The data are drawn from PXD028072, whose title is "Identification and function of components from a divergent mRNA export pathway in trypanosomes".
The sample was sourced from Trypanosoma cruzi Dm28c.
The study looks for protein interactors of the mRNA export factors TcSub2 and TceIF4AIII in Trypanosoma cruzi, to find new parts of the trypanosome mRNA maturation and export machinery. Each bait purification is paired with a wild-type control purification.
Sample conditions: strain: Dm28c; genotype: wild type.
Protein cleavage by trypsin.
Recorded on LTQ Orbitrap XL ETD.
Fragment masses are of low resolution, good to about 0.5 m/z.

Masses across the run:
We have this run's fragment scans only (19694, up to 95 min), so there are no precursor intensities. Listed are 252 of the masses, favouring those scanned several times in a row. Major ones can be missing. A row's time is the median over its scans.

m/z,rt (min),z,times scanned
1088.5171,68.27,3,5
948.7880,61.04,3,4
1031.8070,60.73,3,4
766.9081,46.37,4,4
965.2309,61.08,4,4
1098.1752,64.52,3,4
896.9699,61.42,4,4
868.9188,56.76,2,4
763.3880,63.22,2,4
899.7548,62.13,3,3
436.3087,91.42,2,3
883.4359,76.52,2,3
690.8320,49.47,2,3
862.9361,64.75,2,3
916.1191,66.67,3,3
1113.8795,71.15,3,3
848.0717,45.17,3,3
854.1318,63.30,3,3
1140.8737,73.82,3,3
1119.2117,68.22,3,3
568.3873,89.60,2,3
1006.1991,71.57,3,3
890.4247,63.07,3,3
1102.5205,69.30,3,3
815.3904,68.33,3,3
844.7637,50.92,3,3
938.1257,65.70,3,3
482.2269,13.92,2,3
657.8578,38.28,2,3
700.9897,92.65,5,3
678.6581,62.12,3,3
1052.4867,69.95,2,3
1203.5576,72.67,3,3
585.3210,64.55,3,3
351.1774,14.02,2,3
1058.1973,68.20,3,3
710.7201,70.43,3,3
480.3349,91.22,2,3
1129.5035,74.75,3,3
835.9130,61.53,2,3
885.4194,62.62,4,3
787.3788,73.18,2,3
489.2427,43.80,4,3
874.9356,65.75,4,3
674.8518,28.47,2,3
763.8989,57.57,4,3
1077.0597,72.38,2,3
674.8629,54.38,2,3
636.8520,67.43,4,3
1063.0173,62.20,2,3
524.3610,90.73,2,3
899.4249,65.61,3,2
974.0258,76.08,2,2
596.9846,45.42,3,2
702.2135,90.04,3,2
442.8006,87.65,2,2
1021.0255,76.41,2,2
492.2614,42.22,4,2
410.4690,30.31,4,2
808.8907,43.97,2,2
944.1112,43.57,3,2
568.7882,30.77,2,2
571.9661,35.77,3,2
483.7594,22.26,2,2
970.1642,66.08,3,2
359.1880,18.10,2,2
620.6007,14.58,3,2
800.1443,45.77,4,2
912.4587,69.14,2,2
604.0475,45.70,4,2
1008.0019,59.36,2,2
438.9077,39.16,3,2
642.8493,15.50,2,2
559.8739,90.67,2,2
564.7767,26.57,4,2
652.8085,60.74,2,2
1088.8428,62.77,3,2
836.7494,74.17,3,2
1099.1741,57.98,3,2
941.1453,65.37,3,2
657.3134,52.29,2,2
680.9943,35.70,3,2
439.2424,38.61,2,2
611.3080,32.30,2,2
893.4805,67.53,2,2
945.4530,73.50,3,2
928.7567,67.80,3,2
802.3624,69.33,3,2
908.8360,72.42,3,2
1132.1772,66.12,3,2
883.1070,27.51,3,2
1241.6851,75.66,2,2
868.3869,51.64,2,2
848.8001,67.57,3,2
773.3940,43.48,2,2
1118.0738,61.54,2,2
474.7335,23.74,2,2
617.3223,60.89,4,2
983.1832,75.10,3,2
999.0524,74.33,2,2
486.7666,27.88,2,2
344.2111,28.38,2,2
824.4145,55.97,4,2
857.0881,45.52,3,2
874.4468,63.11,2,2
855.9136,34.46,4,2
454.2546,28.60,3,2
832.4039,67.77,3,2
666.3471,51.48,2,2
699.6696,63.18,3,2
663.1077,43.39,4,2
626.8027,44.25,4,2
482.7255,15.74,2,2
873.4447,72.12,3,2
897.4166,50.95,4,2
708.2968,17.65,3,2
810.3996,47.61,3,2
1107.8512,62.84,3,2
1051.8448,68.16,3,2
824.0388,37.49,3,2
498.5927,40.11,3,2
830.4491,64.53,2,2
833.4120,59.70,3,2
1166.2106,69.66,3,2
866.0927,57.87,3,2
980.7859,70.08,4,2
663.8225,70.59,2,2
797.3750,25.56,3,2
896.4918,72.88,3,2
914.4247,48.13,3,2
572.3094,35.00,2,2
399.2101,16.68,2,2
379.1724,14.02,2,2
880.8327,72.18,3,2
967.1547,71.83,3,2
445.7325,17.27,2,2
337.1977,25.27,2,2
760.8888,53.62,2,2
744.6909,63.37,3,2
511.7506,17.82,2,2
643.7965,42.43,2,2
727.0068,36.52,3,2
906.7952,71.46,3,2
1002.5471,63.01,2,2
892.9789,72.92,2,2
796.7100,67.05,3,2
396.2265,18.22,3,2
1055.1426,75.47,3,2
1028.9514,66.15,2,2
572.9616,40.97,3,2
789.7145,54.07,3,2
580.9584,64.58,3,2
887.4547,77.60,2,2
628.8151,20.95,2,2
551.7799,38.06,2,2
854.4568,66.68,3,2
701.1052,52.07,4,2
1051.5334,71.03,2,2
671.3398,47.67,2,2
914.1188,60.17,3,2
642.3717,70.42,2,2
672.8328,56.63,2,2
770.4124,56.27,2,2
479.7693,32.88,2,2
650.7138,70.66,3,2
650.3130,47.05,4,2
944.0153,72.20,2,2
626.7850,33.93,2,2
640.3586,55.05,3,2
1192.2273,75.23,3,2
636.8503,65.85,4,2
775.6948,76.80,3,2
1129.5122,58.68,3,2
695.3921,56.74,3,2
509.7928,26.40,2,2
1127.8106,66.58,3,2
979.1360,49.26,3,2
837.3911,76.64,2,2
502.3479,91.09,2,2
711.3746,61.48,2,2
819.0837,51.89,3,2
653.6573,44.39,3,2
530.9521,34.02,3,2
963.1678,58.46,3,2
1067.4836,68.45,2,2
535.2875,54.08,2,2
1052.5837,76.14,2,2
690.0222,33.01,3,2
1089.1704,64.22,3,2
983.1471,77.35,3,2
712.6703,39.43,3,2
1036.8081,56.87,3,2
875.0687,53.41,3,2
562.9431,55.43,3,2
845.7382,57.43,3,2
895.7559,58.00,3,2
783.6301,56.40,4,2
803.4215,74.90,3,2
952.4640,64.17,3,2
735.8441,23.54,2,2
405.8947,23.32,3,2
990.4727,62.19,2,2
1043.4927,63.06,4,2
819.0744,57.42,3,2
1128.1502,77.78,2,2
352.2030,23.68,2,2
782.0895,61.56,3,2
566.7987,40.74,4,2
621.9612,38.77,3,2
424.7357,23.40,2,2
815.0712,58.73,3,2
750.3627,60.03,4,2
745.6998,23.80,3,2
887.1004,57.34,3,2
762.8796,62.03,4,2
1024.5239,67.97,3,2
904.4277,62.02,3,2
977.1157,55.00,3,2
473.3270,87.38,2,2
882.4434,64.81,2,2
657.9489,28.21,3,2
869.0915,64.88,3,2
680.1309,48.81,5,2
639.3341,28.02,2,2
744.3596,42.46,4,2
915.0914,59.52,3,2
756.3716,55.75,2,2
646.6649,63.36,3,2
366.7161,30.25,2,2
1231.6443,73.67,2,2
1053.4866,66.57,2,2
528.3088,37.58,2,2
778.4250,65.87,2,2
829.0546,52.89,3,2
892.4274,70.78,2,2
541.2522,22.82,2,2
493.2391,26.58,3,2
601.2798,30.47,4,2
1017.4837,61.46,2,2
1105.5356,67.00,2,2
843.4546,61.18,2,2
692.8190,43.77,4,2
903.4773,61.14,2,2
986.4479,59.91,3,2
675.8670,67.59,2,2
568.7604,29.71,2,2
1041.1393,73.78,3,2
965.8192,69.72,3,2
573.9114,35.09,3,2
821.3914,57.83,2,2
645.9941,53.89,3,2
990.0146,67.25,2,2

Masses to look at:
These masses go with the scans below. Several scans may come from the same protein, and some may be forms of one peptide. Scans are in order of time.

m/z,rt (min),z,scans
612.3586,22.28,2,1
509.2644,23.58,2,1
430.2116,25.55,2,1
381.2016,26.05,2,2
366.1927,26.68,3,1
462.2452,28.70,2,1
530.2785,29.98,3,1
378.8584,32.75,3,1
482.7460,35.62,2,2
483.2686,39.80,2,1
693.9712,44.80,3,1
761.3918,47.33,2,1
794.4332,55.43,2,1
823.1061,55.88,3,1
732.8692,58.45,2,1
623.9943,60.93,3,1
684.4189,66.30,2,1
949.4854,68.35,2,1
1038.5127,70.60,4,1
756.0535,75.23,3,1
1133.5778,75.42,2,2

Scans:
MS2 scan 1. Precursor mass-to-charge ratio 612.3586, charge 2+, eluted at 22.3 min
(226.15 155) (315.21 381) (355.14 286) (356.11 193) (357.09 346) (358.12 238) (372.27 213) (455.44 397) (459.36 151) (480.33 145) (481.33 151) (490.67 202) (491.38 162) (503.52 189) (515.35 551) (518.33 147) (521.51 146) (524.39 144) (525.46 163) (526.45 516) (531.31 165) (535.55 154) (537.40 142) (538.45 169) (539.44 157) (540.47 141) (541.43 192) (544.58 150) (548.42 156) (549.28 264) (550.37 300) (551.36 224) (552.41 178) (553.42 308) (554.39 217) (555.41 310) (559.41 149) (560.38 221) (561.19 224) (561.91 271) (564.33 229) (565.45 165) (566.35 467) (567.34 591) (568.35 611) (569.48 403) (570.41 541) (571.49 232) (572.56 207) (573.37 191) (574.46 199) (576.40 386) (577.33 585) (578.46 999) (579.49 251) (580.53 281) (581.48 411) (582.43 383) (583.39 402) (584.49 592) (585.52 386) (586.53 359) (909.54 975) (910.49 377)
Sequences that fit: none found

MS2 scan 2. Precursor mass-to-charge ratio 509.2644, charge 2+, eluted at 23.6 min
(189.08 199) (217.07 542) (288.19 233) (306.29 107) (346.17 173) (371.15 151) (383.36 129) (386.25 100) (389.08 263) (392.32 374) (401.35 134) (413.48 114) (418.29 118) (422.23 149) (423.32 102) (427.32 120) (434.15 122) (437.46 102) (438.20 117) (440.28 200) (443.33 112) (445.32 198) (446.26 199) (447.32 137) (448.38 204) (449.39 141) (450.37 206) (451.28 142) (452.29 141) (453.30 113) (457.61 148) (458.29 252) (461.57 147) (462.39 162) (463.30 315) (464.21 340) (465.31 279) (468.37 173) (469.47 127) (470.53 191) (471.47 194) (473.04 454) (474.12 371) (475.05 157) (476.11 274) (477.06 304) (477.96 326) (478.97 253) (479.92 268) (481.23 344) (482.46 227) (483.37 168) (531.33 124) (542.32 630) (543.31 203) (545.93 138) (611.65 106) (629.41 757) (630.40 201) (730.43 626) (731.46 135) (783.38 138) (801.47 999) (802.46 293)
Sequences that fit:
1) SEATSPVAQK | 99%
Labelled peaks: 346.17 y3; 445.32 y4; 542.32 y5; 629.41 y6; 730.43 y7; 801.47 y8; 401.35 y8++; 217.07 b2; 288.19 b3; 389.08 b4; 476.11 b5; 427.32 y4-H2O; 371.15 b4-H2O; 189.08 a2; 543.31 y5 iso1; 630.40 y6 iso1; 731.46 y7 iso1; 802.46 y8 iso1

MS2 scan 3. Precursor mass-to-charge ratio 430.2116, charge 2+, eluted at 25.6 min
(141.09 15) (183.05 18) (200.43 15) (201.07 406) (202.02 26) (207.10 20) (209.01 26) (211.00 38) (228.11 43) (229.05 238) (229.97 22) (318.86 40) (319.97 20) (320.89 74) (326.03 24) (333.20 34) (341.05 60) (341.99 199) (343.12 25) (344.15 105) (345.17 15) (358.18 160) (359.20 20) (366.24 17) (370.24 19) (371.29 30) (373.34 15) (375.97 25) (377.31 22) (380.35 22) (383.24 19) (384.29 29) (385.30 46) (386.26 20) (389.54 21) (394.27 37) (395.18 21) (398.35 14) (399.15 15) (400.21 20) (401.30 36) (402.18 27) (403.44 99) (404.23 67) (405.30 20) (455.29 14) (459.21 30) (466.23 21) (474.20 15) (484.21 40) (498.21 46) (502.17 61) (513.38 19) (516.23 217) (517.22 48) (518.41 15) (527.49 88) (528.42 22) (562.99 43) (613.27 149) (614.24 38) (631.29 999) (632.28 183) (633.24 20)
Sequences that fit:
1) DLDGTPNK | 99%
Labelled peaks: 358.18 y3; 459.21 y4; 516.23 y5; 631.29 y6; 229.05 b2; 344.15 b3; 502.17 b5; 498.21 y5-H2O; 613.27 y6-H2O; 211.00 b2-H2O; 326.03 b3-H2O; 484.21 b5-H2O; 201.07 a2; 359.20 y3 iso1; 517.22 y5 iso1; 632.28 y6 iso1

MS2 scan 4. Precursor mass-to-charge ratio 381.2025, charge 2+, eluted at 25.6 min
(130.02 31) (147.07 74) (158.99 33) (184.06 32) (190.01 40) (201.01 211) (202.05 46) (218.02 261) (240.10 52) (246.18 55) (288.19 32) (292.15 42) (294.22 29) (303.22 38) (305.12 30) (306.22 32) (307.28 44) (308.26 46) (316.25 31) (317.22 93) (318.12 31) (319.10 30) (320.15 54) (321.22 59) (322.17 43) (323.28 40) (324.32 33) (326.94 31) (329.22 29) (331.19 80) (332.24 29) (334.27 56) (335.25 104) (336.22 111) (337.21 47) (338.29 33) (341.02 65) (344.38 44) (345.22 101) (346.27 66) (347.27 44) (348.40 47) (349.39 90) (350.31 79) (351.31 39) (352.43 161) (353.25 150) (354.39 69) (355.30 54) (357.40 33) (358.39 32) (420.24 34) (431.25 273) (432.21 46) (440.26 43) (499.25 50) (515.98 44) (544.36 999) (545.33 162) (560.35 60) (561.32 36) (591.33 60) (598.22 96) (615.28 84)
Sequences that fit:
1) GC(cam)LNAVK | 99%
Labelled peaks: 147.07 y1; 246.18 y2; 317.22 y3; 431.25 y4; 544.36 y5; 218.02 b2; 331.19 b3; 615.28 b6; 201.01 b2-NH3; 598.22 b6-NH3; 190.01 a2; 303.22 a3; 432.21 y4 iso1; 545.33 y5 iso1

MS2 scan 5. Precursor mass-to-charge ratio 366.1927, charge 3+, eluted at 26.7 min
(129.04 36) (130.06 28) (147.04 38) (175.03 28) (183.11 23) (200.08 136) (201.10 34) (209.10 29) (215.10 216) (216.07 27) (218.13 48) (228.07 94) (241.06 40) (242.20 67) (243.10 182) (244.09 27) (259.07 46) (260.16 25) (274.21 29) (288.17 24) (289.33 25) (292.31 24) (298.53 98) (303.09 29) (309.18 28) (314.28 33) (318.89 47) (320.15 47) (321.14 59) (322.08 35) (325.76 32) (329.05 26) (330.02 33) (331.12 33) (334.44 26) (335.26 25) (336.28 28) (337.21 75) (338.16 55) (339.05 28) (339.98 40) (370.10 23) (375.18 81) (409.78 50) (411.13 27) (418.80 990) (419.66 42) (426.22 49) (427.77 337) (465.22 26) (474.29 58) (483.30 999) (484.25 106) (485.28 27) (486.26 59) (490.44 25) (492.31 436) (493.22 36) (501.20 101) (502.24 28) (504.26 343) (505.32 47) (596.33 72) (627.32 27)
Sequences that fit:
1) IEEELGAHAK | 99%
Labelled peaks: 147.04 y1; 218.13 y2; 426.22 y4; 483.30 y5; 596.33 y6; 427.77 y8++; 492.31 y9++; 243.10 b2; 501.20 b4; 200.08 y2-H2O; 418.80 y8-H2O++; 215.10 a2; 298.53 y6++ or b5-H2O++; 484.25 y5 iso1; 502.24 b4 iso1

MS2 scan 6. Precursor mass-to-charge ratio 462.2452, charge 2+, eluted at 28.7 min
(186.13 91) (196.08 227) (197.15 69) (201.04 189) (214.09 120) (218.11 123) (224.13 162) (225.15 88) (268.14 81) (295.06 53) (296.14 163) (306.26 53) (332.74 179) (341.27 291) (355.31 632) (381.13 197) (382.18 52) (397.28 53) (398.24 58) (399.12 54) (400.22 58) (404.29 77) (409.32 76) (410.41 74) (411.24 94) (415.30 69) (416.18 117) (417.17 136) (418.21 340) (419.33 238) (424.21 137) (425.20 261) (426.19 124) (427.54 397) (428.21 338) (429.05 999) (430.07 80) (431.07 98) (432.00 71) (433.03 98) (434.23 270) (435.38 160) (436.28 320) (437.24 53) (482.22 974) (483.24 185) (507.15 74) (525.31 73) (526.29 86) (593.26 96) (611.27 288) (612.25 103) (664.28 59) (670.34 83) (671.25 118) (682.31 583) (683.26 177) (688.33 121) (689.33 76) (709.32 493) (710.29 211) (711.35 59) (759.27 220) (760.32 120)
Sequences that fit:
1) QLAETYAK | 99%
Labelled peaks: 218.11 y2; 381.13 y3; 482.22 y4; 611.27 y5; 306.26 y5++; 682.31 y6; 398.24 y7++; 201.04 y2-NH3; 593.26 y5-H2O; 664.28 y6-H2O; 224.13 b2-H2O; 295.06 b3-H2O; 296.14 b3-NH3; 424.21 b4-H2O; 425.20 b4-NH3; 525.31 b5-H2O; 526.29 b5-NH3; 688.33 b6-H2O; 759.27 b7-H2O; 214.09 a2; 382.18 y3 iso1; 483.24 y4 iso1; 612.25 y5 iso1; 683.26 y6 iso1

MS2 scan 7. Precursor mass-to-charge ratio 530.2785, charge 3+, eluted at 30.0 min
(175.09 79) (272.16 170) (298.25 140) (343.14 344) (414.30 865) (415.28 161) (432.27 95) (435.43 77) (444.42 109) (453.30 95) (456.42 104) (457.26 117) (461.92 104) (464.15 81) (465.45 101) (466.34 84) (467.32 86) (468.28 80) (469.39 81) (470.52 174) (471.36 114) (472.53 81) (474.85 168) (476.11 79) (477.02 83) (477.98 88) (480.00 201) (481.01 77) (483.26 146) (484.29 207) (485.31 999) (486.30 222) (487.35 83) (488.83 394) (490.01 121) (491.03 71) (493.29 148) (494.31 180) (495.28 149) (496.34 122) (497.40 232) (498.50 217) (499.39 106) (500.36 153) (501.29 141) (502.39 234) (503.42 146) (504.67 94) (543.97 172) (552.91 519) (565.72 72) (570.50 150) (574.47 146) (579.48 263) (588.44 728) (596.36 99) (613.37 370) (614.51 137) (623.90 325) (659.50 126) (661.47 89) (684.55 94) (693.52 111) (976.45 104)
Sequences that fit:
1) GPLPHGATSSAQAAAPR | 99%
Labelled peaks: 175.09 y1; 272.16 y2; 343.14 y3; 414.30 y4; 485.31 y5; 613.37 y6; 684.55 y7; 661.47 y14++; 502.39 b5; 453.30 b10++; 976.45 b11; 488.83 b11++; 552.91 b12++; 588.44 b13++; 623.90 b14++; 659.50 b15++; 467.32 y5-H2O; 596.36 y6-NH3; 484.29 b5-H2O; 444.42 b10-H2O++; 579.48 b13-H2O++; 415.28 y4 iso1; 486.30 y5 iso1; 614.51 y6 iso1

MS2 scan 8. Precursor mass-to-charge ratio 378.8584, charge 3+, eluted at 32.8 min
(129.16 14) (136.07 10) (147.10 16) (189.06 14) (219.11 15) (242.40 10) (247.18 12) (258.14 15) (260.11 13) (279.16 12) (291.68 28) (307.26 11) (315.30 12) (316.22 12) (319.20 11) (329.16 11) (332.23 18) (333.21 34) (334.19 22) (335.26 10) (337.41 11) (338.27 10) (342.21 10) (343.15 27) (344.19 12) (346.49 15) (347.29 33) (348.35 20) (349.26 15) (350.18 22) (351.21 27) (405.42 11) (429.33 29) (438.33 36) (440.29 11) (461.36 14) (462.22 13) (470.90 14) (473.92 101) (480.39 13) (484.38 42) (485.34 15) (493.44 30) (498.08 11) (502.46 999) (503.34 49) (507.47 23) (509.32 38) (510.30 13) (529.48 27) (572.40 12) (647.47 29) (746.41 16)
Sequences that fit:
1) MGAEVYHSLK | 99%
Labelled peaks: 347.29 y3; 484.38 y4; 647.47 y5; 473.92 y8++; 502.46 y9++; 493.44 y9-H2O++; 485.34 y4 iso1

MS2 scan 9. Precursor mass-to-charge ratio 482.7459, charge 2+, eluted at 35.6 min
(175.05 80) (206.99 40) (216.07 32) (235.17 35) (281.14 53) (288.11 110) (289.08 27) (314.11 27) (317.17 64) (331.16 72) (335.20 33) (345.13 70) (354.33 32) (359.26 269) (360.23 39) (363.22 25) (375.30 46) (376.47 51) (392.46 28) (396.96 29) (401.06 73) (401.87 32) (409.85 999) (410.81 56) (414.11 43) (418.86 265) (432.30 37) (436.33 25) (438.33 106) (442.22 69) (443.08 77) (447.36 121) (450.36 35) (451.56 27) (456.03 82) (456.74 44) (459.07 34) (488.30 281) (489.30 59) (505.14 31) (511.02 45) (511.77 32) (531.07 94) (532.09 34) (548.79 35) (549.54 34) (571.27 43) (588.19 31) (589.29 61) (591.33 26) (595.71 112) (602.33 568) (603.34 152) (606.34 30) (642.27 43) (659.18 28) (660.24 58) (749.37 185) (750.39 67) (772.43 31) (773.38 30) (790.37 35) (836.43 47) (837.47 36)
Sequences that fit:
1) AGSFNEALR | 99%
Labelled peaks: 175.05 y1; 288.11 y2; 359.26 y3; 488.30 y4; 602.33 y5; 749.37 y6; 836.43 y7; 418.86 y7++; 447.36 y8++; 216.07 b3; 363.22 b4; 606.34 b6; 790.37 b8; 409.85 y7-H2O++; 438.33 y8-H2O++; 345.13 b4-H2O; 588.19 b6-H2O; 589.29 b6-NH3; 659.18 b7-H2O; 660.24 b7-NH3; 772.43 b8-H2O; 335.20 a4; 360.23 y3 iso1; 489.30 y4 iso1; 603.34 y5 iso1; 750.39 y6 iso1

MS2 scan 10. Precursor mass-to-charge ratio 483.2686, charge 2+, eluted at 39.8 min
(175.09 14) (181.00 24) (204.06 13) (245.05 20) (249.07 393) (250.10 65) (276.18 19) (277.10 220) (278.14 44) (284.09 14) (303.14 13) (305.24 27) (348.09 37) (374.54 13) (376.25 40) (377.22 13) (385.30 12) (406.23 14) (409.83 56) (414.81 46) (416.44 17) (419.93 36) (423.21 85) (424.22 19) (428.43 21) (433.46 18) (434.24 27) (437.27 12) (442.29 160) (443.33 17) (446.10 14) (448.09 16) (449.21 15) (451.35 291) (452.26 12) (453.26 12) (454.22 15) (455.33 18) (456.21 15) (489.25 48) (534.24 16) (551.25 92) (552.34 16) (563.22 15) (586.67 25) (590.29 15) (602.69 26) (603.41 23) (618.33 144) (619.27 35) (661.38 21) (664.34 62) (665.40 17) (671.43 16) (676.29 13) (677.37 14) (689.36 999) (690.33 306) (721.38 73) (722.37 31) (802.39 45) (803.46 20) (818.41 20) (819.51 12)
Sequences that fit:
1) YLAELAGTK | 99%
Labelled peaks: 305.24 y3; 376.25 y4; 489.25 y5; 618.33 y6; 689.36 y7; 802.39 y8; 277.10 b2; 348.09 b3; 661.38 b6; 249.07 a2; 377.22 y4 iso1; 619.27 y6 iso1; 690.33 y7 iso1; 803.46 y8 iso1

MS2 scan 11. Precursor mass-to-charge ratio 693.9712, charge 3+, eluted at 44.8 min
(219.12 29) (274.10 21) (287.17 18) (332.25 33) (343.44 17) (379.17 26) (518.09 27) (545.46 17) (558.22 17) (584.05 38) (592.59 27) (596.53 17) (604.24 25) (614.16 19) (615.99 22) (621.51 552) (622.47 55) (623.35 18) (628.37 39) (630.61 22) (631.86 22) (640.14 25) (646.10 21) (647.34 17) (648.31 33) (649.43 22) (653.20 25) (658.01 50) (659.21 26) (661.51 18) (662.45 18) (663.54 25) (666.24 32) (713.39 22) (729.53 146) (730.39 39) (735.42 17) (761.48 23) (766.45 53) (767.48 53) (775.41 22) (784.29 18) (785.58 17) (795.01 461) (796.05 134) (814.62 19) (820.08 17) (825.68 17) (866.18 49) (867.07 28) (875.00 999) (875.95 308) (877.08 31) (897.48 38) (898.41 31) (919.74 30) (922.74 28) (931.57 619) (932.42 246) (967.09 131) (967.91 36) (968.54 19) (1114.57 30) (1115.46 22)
Sequences that fit:
1) FAIC(cam)MDSAASETYDENKK | 99%
Labelled peaks: 518.09 y4; 897.48 y7; 628.37 y11++; 729.53 y13++; 795.01 y14++; 875.00 y15++; 931.57 y16++; 621.51 y16+++; 219.12 b2; 332.25 b3

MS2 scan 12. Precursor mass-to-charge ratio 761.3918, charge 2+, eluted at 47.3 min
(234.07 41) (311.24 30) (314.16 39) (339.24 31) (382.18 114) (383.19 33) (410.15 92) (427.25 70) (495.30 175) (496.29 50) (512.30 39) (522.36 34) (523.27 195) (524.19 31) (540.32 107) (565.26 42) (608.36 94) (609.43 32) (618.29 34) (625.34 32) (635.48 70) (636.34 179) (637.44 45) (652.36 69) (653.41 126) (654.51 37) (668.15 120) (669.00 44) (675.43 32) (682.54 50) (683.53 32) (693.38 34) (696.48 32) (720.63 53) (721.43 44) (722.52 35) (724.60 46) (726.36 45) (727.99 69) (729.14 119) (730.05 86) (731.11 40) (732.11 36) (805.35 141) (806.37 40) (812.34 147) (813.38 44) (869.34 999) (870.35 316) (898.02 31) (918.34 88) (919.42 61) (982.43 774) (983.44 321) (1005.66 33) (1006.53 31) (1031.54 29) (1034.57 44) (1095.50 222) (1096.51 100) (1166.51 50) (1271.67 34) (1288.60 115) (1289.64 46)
Sequences that fit:
1) LGANAILGC(cam)SM(ox)AISK | 99%
Labelled peaks: 234.07 y2; 565.26 y5; 652.36 y6; 812.34 y7; 869.34 y8; 982.43 y9; 1095.50 y10; 1166.51 y11; 427.25 b5; 540.32 b6; 653.41 b7; 1288.60 b13; 339.24 b4-NH3; 410.15 b5-NH3; 522.36 b6-H2O; 523.27 b6-NH3; 636.34 b7-NH3; 693.38 b8-NH3; 1271.67 b13-NH3; 512.30 a6; 625.34 a7; 524.19 b6-NH3 iso1; 637.44 b7-NH3 iso1; 654.51 b7 iso1; 813.38 y7 iso1; 983.44 y9 iso1; 1096.51 y10 iso1; 1289.64 b13 iso1

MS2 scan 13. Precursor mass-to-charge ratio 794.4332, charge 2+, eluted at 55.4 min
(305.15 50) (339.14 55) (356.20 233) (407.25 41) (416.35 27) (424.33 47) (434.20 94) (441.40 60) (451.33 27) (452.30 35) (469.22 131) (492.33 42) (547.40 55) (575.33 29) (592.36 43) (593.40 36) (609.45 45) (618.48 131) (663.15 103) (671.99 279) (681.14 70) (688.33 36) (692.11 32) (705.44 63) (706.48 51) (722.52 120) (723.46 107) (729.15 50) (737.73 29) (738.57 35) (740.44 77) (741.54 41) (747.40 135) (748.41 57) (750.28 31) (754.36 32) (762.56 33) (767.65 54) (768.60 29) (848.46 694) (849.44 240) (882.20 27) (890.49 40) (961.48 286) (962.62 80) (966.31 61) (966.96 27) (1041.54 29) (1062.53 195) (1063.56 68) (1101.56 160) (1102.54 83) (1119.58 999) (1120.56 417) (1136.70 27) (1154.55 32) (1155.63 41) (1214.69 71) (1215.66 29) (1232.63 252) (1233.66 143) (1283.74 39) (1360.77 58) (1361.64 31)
Sequences that fit:
1) INQIGTITEAIEASK | 99%
Labelled peaks: 305.15 y3; 434.20 y4; 547.40 y5; 618.48 y6; 747.40 y7; 848.46 y8; 961.48 y9; 1062.53 y10; 1119.58 y11; 1232.63 y12; 1360.77 y13; 356.20 b3; 469.22 b4; 740.44 b7; 1041.54 b10; 1154.55 b11; 1283.74 b12; 1101.56 y11-H2O; 1214.69 y12-H2O; 671.99 y13-H2O++; 339.14 b3-NH3; 451.33 b4-H2O; 452.30 b4-NH3; 609.45 b6-H2O; 722.52 b7-H2O; 1136.70 b11-H2O; 441.40 a4; 741.54 b7 iso1; 748.41 y7 iso1; 849.44 y8 iso1; 962.62 y9 iso1; 1063.56 y10 iso1; 1120.56 y11 iso1; 1233.66 y12 iso1; 1361.64 y13 iso1

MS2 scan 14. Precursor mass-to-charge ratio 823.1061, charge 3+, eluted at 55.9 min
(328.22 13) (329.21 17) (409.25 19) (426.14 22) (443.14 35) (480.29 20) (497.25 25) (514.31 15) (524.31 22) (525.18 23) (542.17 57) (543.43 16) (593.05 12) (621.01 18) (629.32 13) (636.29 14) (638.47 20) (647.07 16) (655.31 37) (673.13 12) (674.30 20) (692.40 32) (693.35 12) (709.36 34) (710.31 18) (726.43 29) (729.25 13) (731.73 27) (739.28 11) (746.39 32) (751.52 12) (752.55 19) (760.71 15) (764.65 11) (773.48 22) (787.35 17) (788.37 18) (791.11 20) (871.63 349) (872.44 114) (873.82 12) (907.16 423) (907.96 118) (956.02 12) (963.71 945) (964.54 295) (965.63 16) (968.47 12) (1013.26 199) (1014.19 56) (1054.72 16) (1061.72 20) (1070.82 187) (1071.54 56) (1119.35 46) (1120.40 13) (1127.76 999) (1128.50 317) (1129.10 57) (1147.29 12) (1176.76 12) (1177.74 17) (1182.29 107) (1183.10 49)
Sequences that fit:
1) NVNDVLAPALVGKDELQQSTLDK | 90%
Labelled peaks: 871.63 y16++; 907.16 y17++; 963.71 y18++; 1013.26 y19++; 1070.82 y20++; 1127.76 y21++; 443.14 b4; 542.17 b5; 655.31 b6; 726.43 b7; 426.14 b4-NH3; 524.31 b5-H2O; 525.18 b5-NH3; 709.36 b7-NH3; 710.31 b7-NH3 iso1

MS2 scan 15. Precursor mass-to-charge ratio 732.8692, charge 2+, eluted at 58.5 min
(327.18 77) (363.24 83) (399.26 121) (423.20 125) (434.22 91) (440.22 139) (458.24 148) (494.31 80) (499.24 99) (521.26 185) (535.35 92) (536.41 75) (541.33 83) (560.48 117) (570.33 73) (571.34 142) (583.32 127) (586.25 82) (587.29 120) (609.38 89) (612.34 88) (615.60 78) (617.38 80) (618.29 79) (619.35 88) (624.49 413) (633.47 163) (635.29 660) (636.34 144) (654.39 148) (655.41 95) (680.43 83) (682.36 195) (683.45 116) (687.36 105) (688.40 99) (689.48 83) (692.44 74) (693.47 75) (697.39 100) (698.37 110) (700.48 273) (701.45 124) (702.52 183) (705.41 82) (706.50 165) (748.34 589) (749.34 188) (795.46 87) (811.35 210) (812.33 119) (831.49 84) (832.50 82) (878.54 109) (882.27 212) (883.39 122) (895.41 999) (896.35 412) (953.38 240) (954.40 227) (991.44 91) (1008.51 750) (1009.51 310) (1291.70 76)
Sequences that fit:
1) DVALIAASDDAFTR | 90%
Labelled peaks: 423.20 y3; 609.38 y5; 811.35 y7; 882.27 y8; 953.38 y9; 399.26 b4; 583.32 b6; 654.39 b7; 812.33 y7 iso1; 883.39 y8 iso1

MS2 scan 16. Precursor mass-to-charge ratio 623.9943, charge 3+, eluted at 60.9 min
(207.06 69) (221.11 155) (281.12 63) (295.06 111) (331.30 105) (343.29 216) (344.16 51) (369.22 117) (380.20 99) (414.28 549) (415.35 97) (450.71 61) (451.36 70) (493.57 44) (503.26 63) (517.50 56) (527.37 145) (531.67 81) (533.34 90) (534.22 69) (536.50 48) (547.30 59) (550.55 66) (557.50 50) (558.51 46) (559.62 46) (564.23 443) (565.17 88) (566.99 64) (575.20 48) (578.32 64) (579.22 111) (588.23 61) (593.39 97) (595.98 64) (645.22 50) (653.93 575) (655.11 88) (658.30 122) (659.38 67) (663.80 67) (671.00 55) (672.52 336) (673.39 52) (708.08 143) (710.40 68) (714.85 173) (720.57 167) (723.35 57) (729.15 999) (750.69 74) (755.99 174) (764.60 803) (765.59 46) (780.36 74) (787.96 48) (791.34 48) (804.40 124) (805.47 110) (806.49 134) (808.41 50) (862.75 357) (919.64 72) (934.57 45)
Sequences that fit:
1) HAGNALPFQEFMIAPVK | 99%
Labelled peaks: 343.29 y3; 414.28 y4; 527.37 y5; 658.30 y6; 805.47 y7; 934.57 y8; 531.67 y9++; 653.93 y11++; 710.40 y12++; 380.20 b4; 451.36 b5; 564.23 b6; 331.30 b7++; 808.41 b8; 533.34 b10++; 672.52 b12++; 729.15 b13++; 764.60 b14++; 862.75 b16++; 547.30 b6-NH3; 415.35 y4 iso1; 565.17 b6 iso1; 659.38 y6 iso1

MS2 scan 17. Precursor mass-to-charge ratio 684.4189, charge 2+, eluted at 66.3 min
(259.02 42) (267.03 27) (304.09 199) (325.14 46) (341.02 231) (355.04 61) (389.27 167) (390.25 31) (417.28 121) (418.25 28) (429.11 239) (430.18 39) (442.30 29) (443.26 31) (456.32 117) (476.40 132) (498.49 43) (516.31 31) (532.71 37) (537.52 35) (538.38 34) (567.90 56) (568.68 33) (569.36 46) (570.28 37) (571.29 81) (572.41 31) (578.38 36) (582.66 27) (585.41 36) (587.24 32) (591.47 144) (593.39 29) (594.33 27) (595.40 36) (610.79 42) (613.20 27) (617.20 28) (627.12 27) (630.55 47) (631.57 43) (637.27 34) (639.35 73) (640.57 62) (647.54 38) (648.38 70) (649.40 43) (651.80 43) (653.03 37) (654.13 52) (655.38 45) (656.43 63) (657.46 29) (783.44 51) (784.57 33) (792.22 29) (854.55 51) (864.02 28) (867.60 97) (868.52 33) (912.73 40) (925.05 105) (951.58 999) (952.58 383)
Sequences that fit:
1) FGVIPAVIDPVIK | 99%
Labelled peaks: 456.32 y4; 571.29 y5; 783.44 y7; 854.55 y8; 951.58 y9; 476.40 y9++; 304.09 b3; 417.28 b4; 585.41 b6; 389.27 a4; 656.43 a7; 418.25 b4 iso1; 572.41 y5 iso1; 784.57 y7 iso1; 952.58 y9 iso1

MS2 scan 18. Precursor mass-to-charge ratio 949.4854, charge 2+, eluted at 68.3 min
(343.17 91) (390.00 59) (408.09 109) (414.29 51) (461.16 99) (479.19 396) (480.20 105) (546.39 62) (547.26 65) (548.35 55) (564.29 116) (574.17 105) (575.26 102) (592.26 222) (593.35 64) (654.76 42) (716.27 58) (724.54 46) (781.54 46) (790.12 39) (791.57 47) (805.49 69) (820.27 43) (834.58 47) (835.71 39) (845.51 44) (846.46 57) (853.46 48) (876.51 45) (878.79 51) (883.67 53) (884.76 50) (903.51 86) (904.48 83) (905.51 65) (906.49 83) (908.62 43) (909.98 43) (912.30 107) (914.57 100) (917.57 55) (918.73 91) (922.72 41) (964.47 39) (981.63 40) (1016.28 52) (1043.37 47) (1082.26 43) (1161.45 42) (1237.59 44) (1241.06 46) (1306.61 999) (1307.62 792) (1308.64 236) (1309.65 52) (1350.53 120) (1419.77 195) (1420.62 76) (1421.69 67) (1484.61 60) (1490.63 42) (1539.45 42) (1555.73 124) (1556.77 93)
Against scan 16, this peptide measures about 28.00 Da heavier. The peaks in common include scan 16's y3, y4 and y7. Moved by the same mass: that scan's b4 to 408.09, b5 to 479.19, b6 to 592.26.
Sequences that fit:
1) (fo)-HAGNALPFQEFMIAPVK | 75%
Labelled peaks: 343.17 y3; 414.29 y4; 805.49 y7; 1306.61 y11; 1419.77 y12; 408.09 b4; 479.19 b5; 592.26 b6; 964.47 b9; 1484.61 b13; 1555.73 b14; 461.16 b5-H2O; 574.17 b6-H2O; 564.29 a6; 480.20 b5 iso1; 593.35 b6 iso1; 1307.62 y11 iso1; 1420.62 y12 iso1; 1556.77 b14 iso1

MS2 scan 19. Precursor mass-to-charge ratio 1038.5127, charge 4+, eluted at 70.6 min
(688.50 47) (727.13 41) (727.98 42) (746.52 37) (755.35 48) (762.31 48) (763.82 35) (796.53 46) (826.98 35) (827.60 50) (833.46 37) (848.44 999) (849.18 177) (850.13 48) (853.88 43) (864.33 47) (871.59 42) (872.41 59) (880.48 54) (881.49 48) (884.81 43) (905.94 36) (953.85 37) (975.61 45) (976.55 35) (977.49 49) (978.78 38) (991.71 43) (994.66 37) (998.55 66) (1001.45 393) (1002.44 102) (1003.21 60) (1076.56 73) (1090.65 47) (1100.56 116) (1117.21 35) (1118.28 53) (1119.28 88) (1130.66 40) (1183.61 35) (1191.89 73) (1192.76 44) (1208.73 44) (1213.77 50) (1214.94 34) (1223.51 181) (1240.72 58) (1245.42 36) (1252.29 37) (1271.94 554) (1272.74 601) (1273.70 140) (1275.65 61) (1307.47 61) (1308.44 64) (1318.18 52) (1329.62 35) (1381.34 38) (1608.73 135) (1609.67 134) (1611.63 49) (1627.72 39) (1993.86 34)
Sequences that fit:
1) KYGQDAVNVGDEGGFAPPITDIN(deam)EPLPILM(ox)EAIEQAGHK | 40%
2) KYGQDAVNVGDEGGFAPPITDINEPLPILM(ox)EAIEQ(deam)AGHK | 25%
These differ only in where the modification sits.
Labelled peaks under the best match: 1223.51 y22++; 1271.94 y23++; 1381.34 y25++; 762.31 b7; 975.61 b9; 1608.73 b16; 848.44 y23+++ or a8; 976.55 b9 iso1; 1609.67 b16 iso1

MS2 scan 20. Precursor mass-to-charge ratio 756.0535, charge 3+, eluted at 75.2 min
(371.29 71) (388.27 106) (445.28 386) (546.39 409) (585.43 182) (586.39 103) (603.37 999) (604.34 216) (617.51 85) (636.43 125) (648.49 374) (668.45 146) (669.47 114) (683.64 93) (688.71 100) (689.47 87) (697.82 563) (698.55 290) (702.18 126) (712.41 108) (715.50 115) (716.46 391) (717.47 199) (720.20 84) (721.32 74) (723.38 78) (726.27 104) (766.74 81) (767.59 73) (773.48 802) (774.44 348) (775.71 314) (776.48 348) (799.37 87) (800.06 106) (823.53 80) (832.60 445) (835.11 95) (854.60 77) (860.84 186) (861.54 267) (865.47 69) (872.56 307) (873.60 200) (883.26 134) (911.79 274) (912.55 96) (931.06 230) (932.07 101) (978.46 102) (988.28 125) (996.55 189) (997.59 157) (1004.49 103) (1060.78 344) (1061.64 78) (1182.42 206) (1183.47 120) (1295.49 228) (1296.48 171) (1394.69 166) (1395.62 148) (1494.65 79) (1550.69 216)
Sequences that fit:
1) SGETEDTYIADLVVGLGTGQIK | 99%
Labelled peaks: 388.27 y3; 445.28 y4; 546.39 y5; 603.37 y6; 716.46 y7; 773.48 y8; 872.56 y9; 720.20 b7; 883.26 b8; 1182.42 b11; 1295.49 b12; 648.49 b12++; 1394.69 b13; 697.82 b13++; 1550.69 b15; 775.71 b15++; 832.60 b16++; 860.84 b17++; 911.79 b18++; 1060.78 b21++; 371.29 y3-NH3; 585.43 y6-H2O; 854.60 y9-H2O; 683.64 y14-H2O++; 988.28 y19-H2O++; 865.47 b8-H2O; 978.46 b9-H2O; 823.53 b16-H2O++; 931.06 b19-H2O++; 604.34 y6 iso1; 717.47 y7 iso1; 774.44 y8 iso1; 873.60 y9 iso1; 1183.47 b11 iso1; 1296.48 b12 iso1; 1395.62 b13 iso1

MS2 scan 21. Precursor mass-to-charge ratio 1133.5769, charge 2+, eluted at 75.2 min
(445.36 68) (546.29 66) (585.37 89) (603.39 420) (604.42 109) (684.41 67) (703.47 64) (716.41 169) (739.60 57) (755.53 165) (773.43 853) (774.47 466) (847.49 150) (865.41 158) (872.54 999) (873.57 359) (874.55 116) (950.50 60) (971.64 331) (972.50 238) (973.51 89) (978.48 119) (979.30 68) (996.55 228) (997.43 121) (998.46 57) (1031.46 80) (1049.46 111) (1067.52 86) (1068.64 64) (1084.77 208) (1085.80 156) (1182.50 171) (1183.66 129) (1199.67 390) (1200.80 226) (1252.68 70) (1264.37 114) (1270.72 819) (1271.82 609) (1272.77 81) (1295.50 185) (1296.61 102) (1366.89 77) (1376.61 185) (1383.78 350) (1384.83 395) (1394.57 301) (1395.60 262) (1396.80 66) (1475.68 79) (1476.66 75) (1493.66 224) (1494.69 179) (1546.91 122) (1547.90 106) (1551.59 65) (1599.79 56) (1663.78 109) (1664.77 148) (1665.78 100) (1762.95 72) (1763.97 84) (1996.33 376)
Same neutral mass as scan 20, in a different charge state and at about the same time. The peaks in common include scan 20's b12, b13, y4, y5, y6, y7, y8 and y9.
Sequences that fit:
1) SGETEDTYIADLVVGLGTGQIK | 99%
Labelled peaks: 445.36 y4; 546.29 y5; 603.39 y6; 716.41 y7; 773.43 y8; 872.54 y9; 971.64 y10; 1084.77 y11; 1199.67 y12; 1270.72 y13; 1383.78 y14; 1546.91 y15; 1762.95 y17; 1067.52 b10; 1182.50 b11; 1295.50 b12; 1394.57 b13; 1493.66 b14; 1663.78 b16; 585.37 y6-H2O; 1252.68 y13-H2O; 1366.89 y14-NH3; 865.41 b8-H2O; 978.48 b9-H2O; 1049.46 b10-H2O; 1376.61 b13-H2O; 1475.68 b14-H2O; 604.42 y6 iso1; 774.47 y8 iso1; 873.57 y9 iso1; 972.50 y10 iso1; 979.30 b9-H2O iso1; 1068.64 b10 iso1; 1085.80 y11 iso1; 1183.66 b11 iso1; 1200.80 y12 iso1; 1271.82 y13 iso1; 1296.61 b12 iso1; 1395.60 b13 iso1; 1494.69 b14 iso1; 1547.90 y15 iso1; 1763.97 y17 iso1

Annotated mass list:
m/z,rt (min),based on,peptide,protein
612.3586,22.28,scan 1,no label,-
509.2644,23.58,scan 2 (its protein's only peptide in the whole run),SEATSPVAQK,Uncharacterized protein (V5BNT2) (rests on one peptide)
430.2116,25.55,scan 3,DLDGTPNK,phosphopyruvate hydratase (V5BRU1)
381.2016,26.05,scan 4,GC(cam)LNAVK,phosphopyruvate hydratase (V5BRU1)
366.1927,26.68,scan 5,IEEELGAHAK,phosphopyruvate hydratase (V5BRU1)
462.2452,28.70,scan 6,QLAETYAK,phosphopyruvate hydratase (V5BRU1)
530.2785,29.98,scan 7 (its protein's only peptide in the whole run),GPLPHGATSSAQAAAPR,Ubiquitin-like protein (V5AVM2) (rests on one peptide)
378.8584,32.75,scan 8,MGAEVYHSLK,phosphopyruvate hydratase (V5BRU1)
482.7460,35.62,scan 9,AGSFNEALR,phosphopyruvate hydratase (V5BRU1)
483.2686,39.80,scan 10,YLAELAGTK,phosphopyruvate hydratase (V5BRU1)
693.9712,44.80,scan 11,FAIC(cam)MDSAASETYDENKK,phosphopyruvate hydratase (V5BRU1)
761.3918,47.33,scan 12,LGANAILGC(cam)SM(ox)AISK,phosphopyruvate hydratase (V5BRU1)
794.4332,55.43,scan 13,INQIGTITEAIEASK,phosphopyruvate hydratase (V5BRU1)
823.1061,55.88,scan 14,NVNDVLAPALVGKDELQQSTLDK,phosphopyruvate hydratase (V5BRU1)
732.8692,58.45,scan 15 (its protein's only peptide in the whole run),DVALIAASDDAFTR,5'-3' exoribonuclease 2 (V5D681) (rests on one peptide)
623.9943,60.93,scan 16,HAGNALPFQEFMIAPVK,phosphopyruvate hydratase (V5BRU1)
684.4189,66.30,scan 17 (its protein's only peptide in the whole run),FGVIPAVIDPVIK,SCY1 protein kinase (V5AYB7) (rests on one peptide)
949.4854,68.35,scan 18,(fo)-HAGNALPFQEFMIAPVK (uncertain),"phosphopyruvate hydratase (V5BRU1), if the peptide is right"
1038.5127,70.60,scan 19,KYGQDAVNVGDEGGFAPPITDIN(deam)EPLPILM(ox)EAIEQAGHK (only a guess),"phosphopyruvate hydratase (V5BRU1), if the peptide is right"
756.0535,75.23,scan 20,SGETEDTYIADLVVGLGTGQIK,phosphopyruvate hydratase (V5BRU1)
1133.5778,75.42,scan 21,SGETEDTYIADLVVGLGTGQIK,phosphopyruvate hydratase (V5BRU1)

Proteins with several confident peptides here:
- Scans 3, 4, 5, 6, 8, 9, 10, 11, 12, 13, 14, 16, 20 and 21: 13 peptides of phosphopyruvate hydratase (TCDM_04067, V5BRU1). These scans cover residues 61-90, 94-101, 104-118, 131-139, 156-191, 238-255, 273-280, 344-358, 373-394 and 413-422 of its 429 residues. Scans 18 and 19 may belong here too.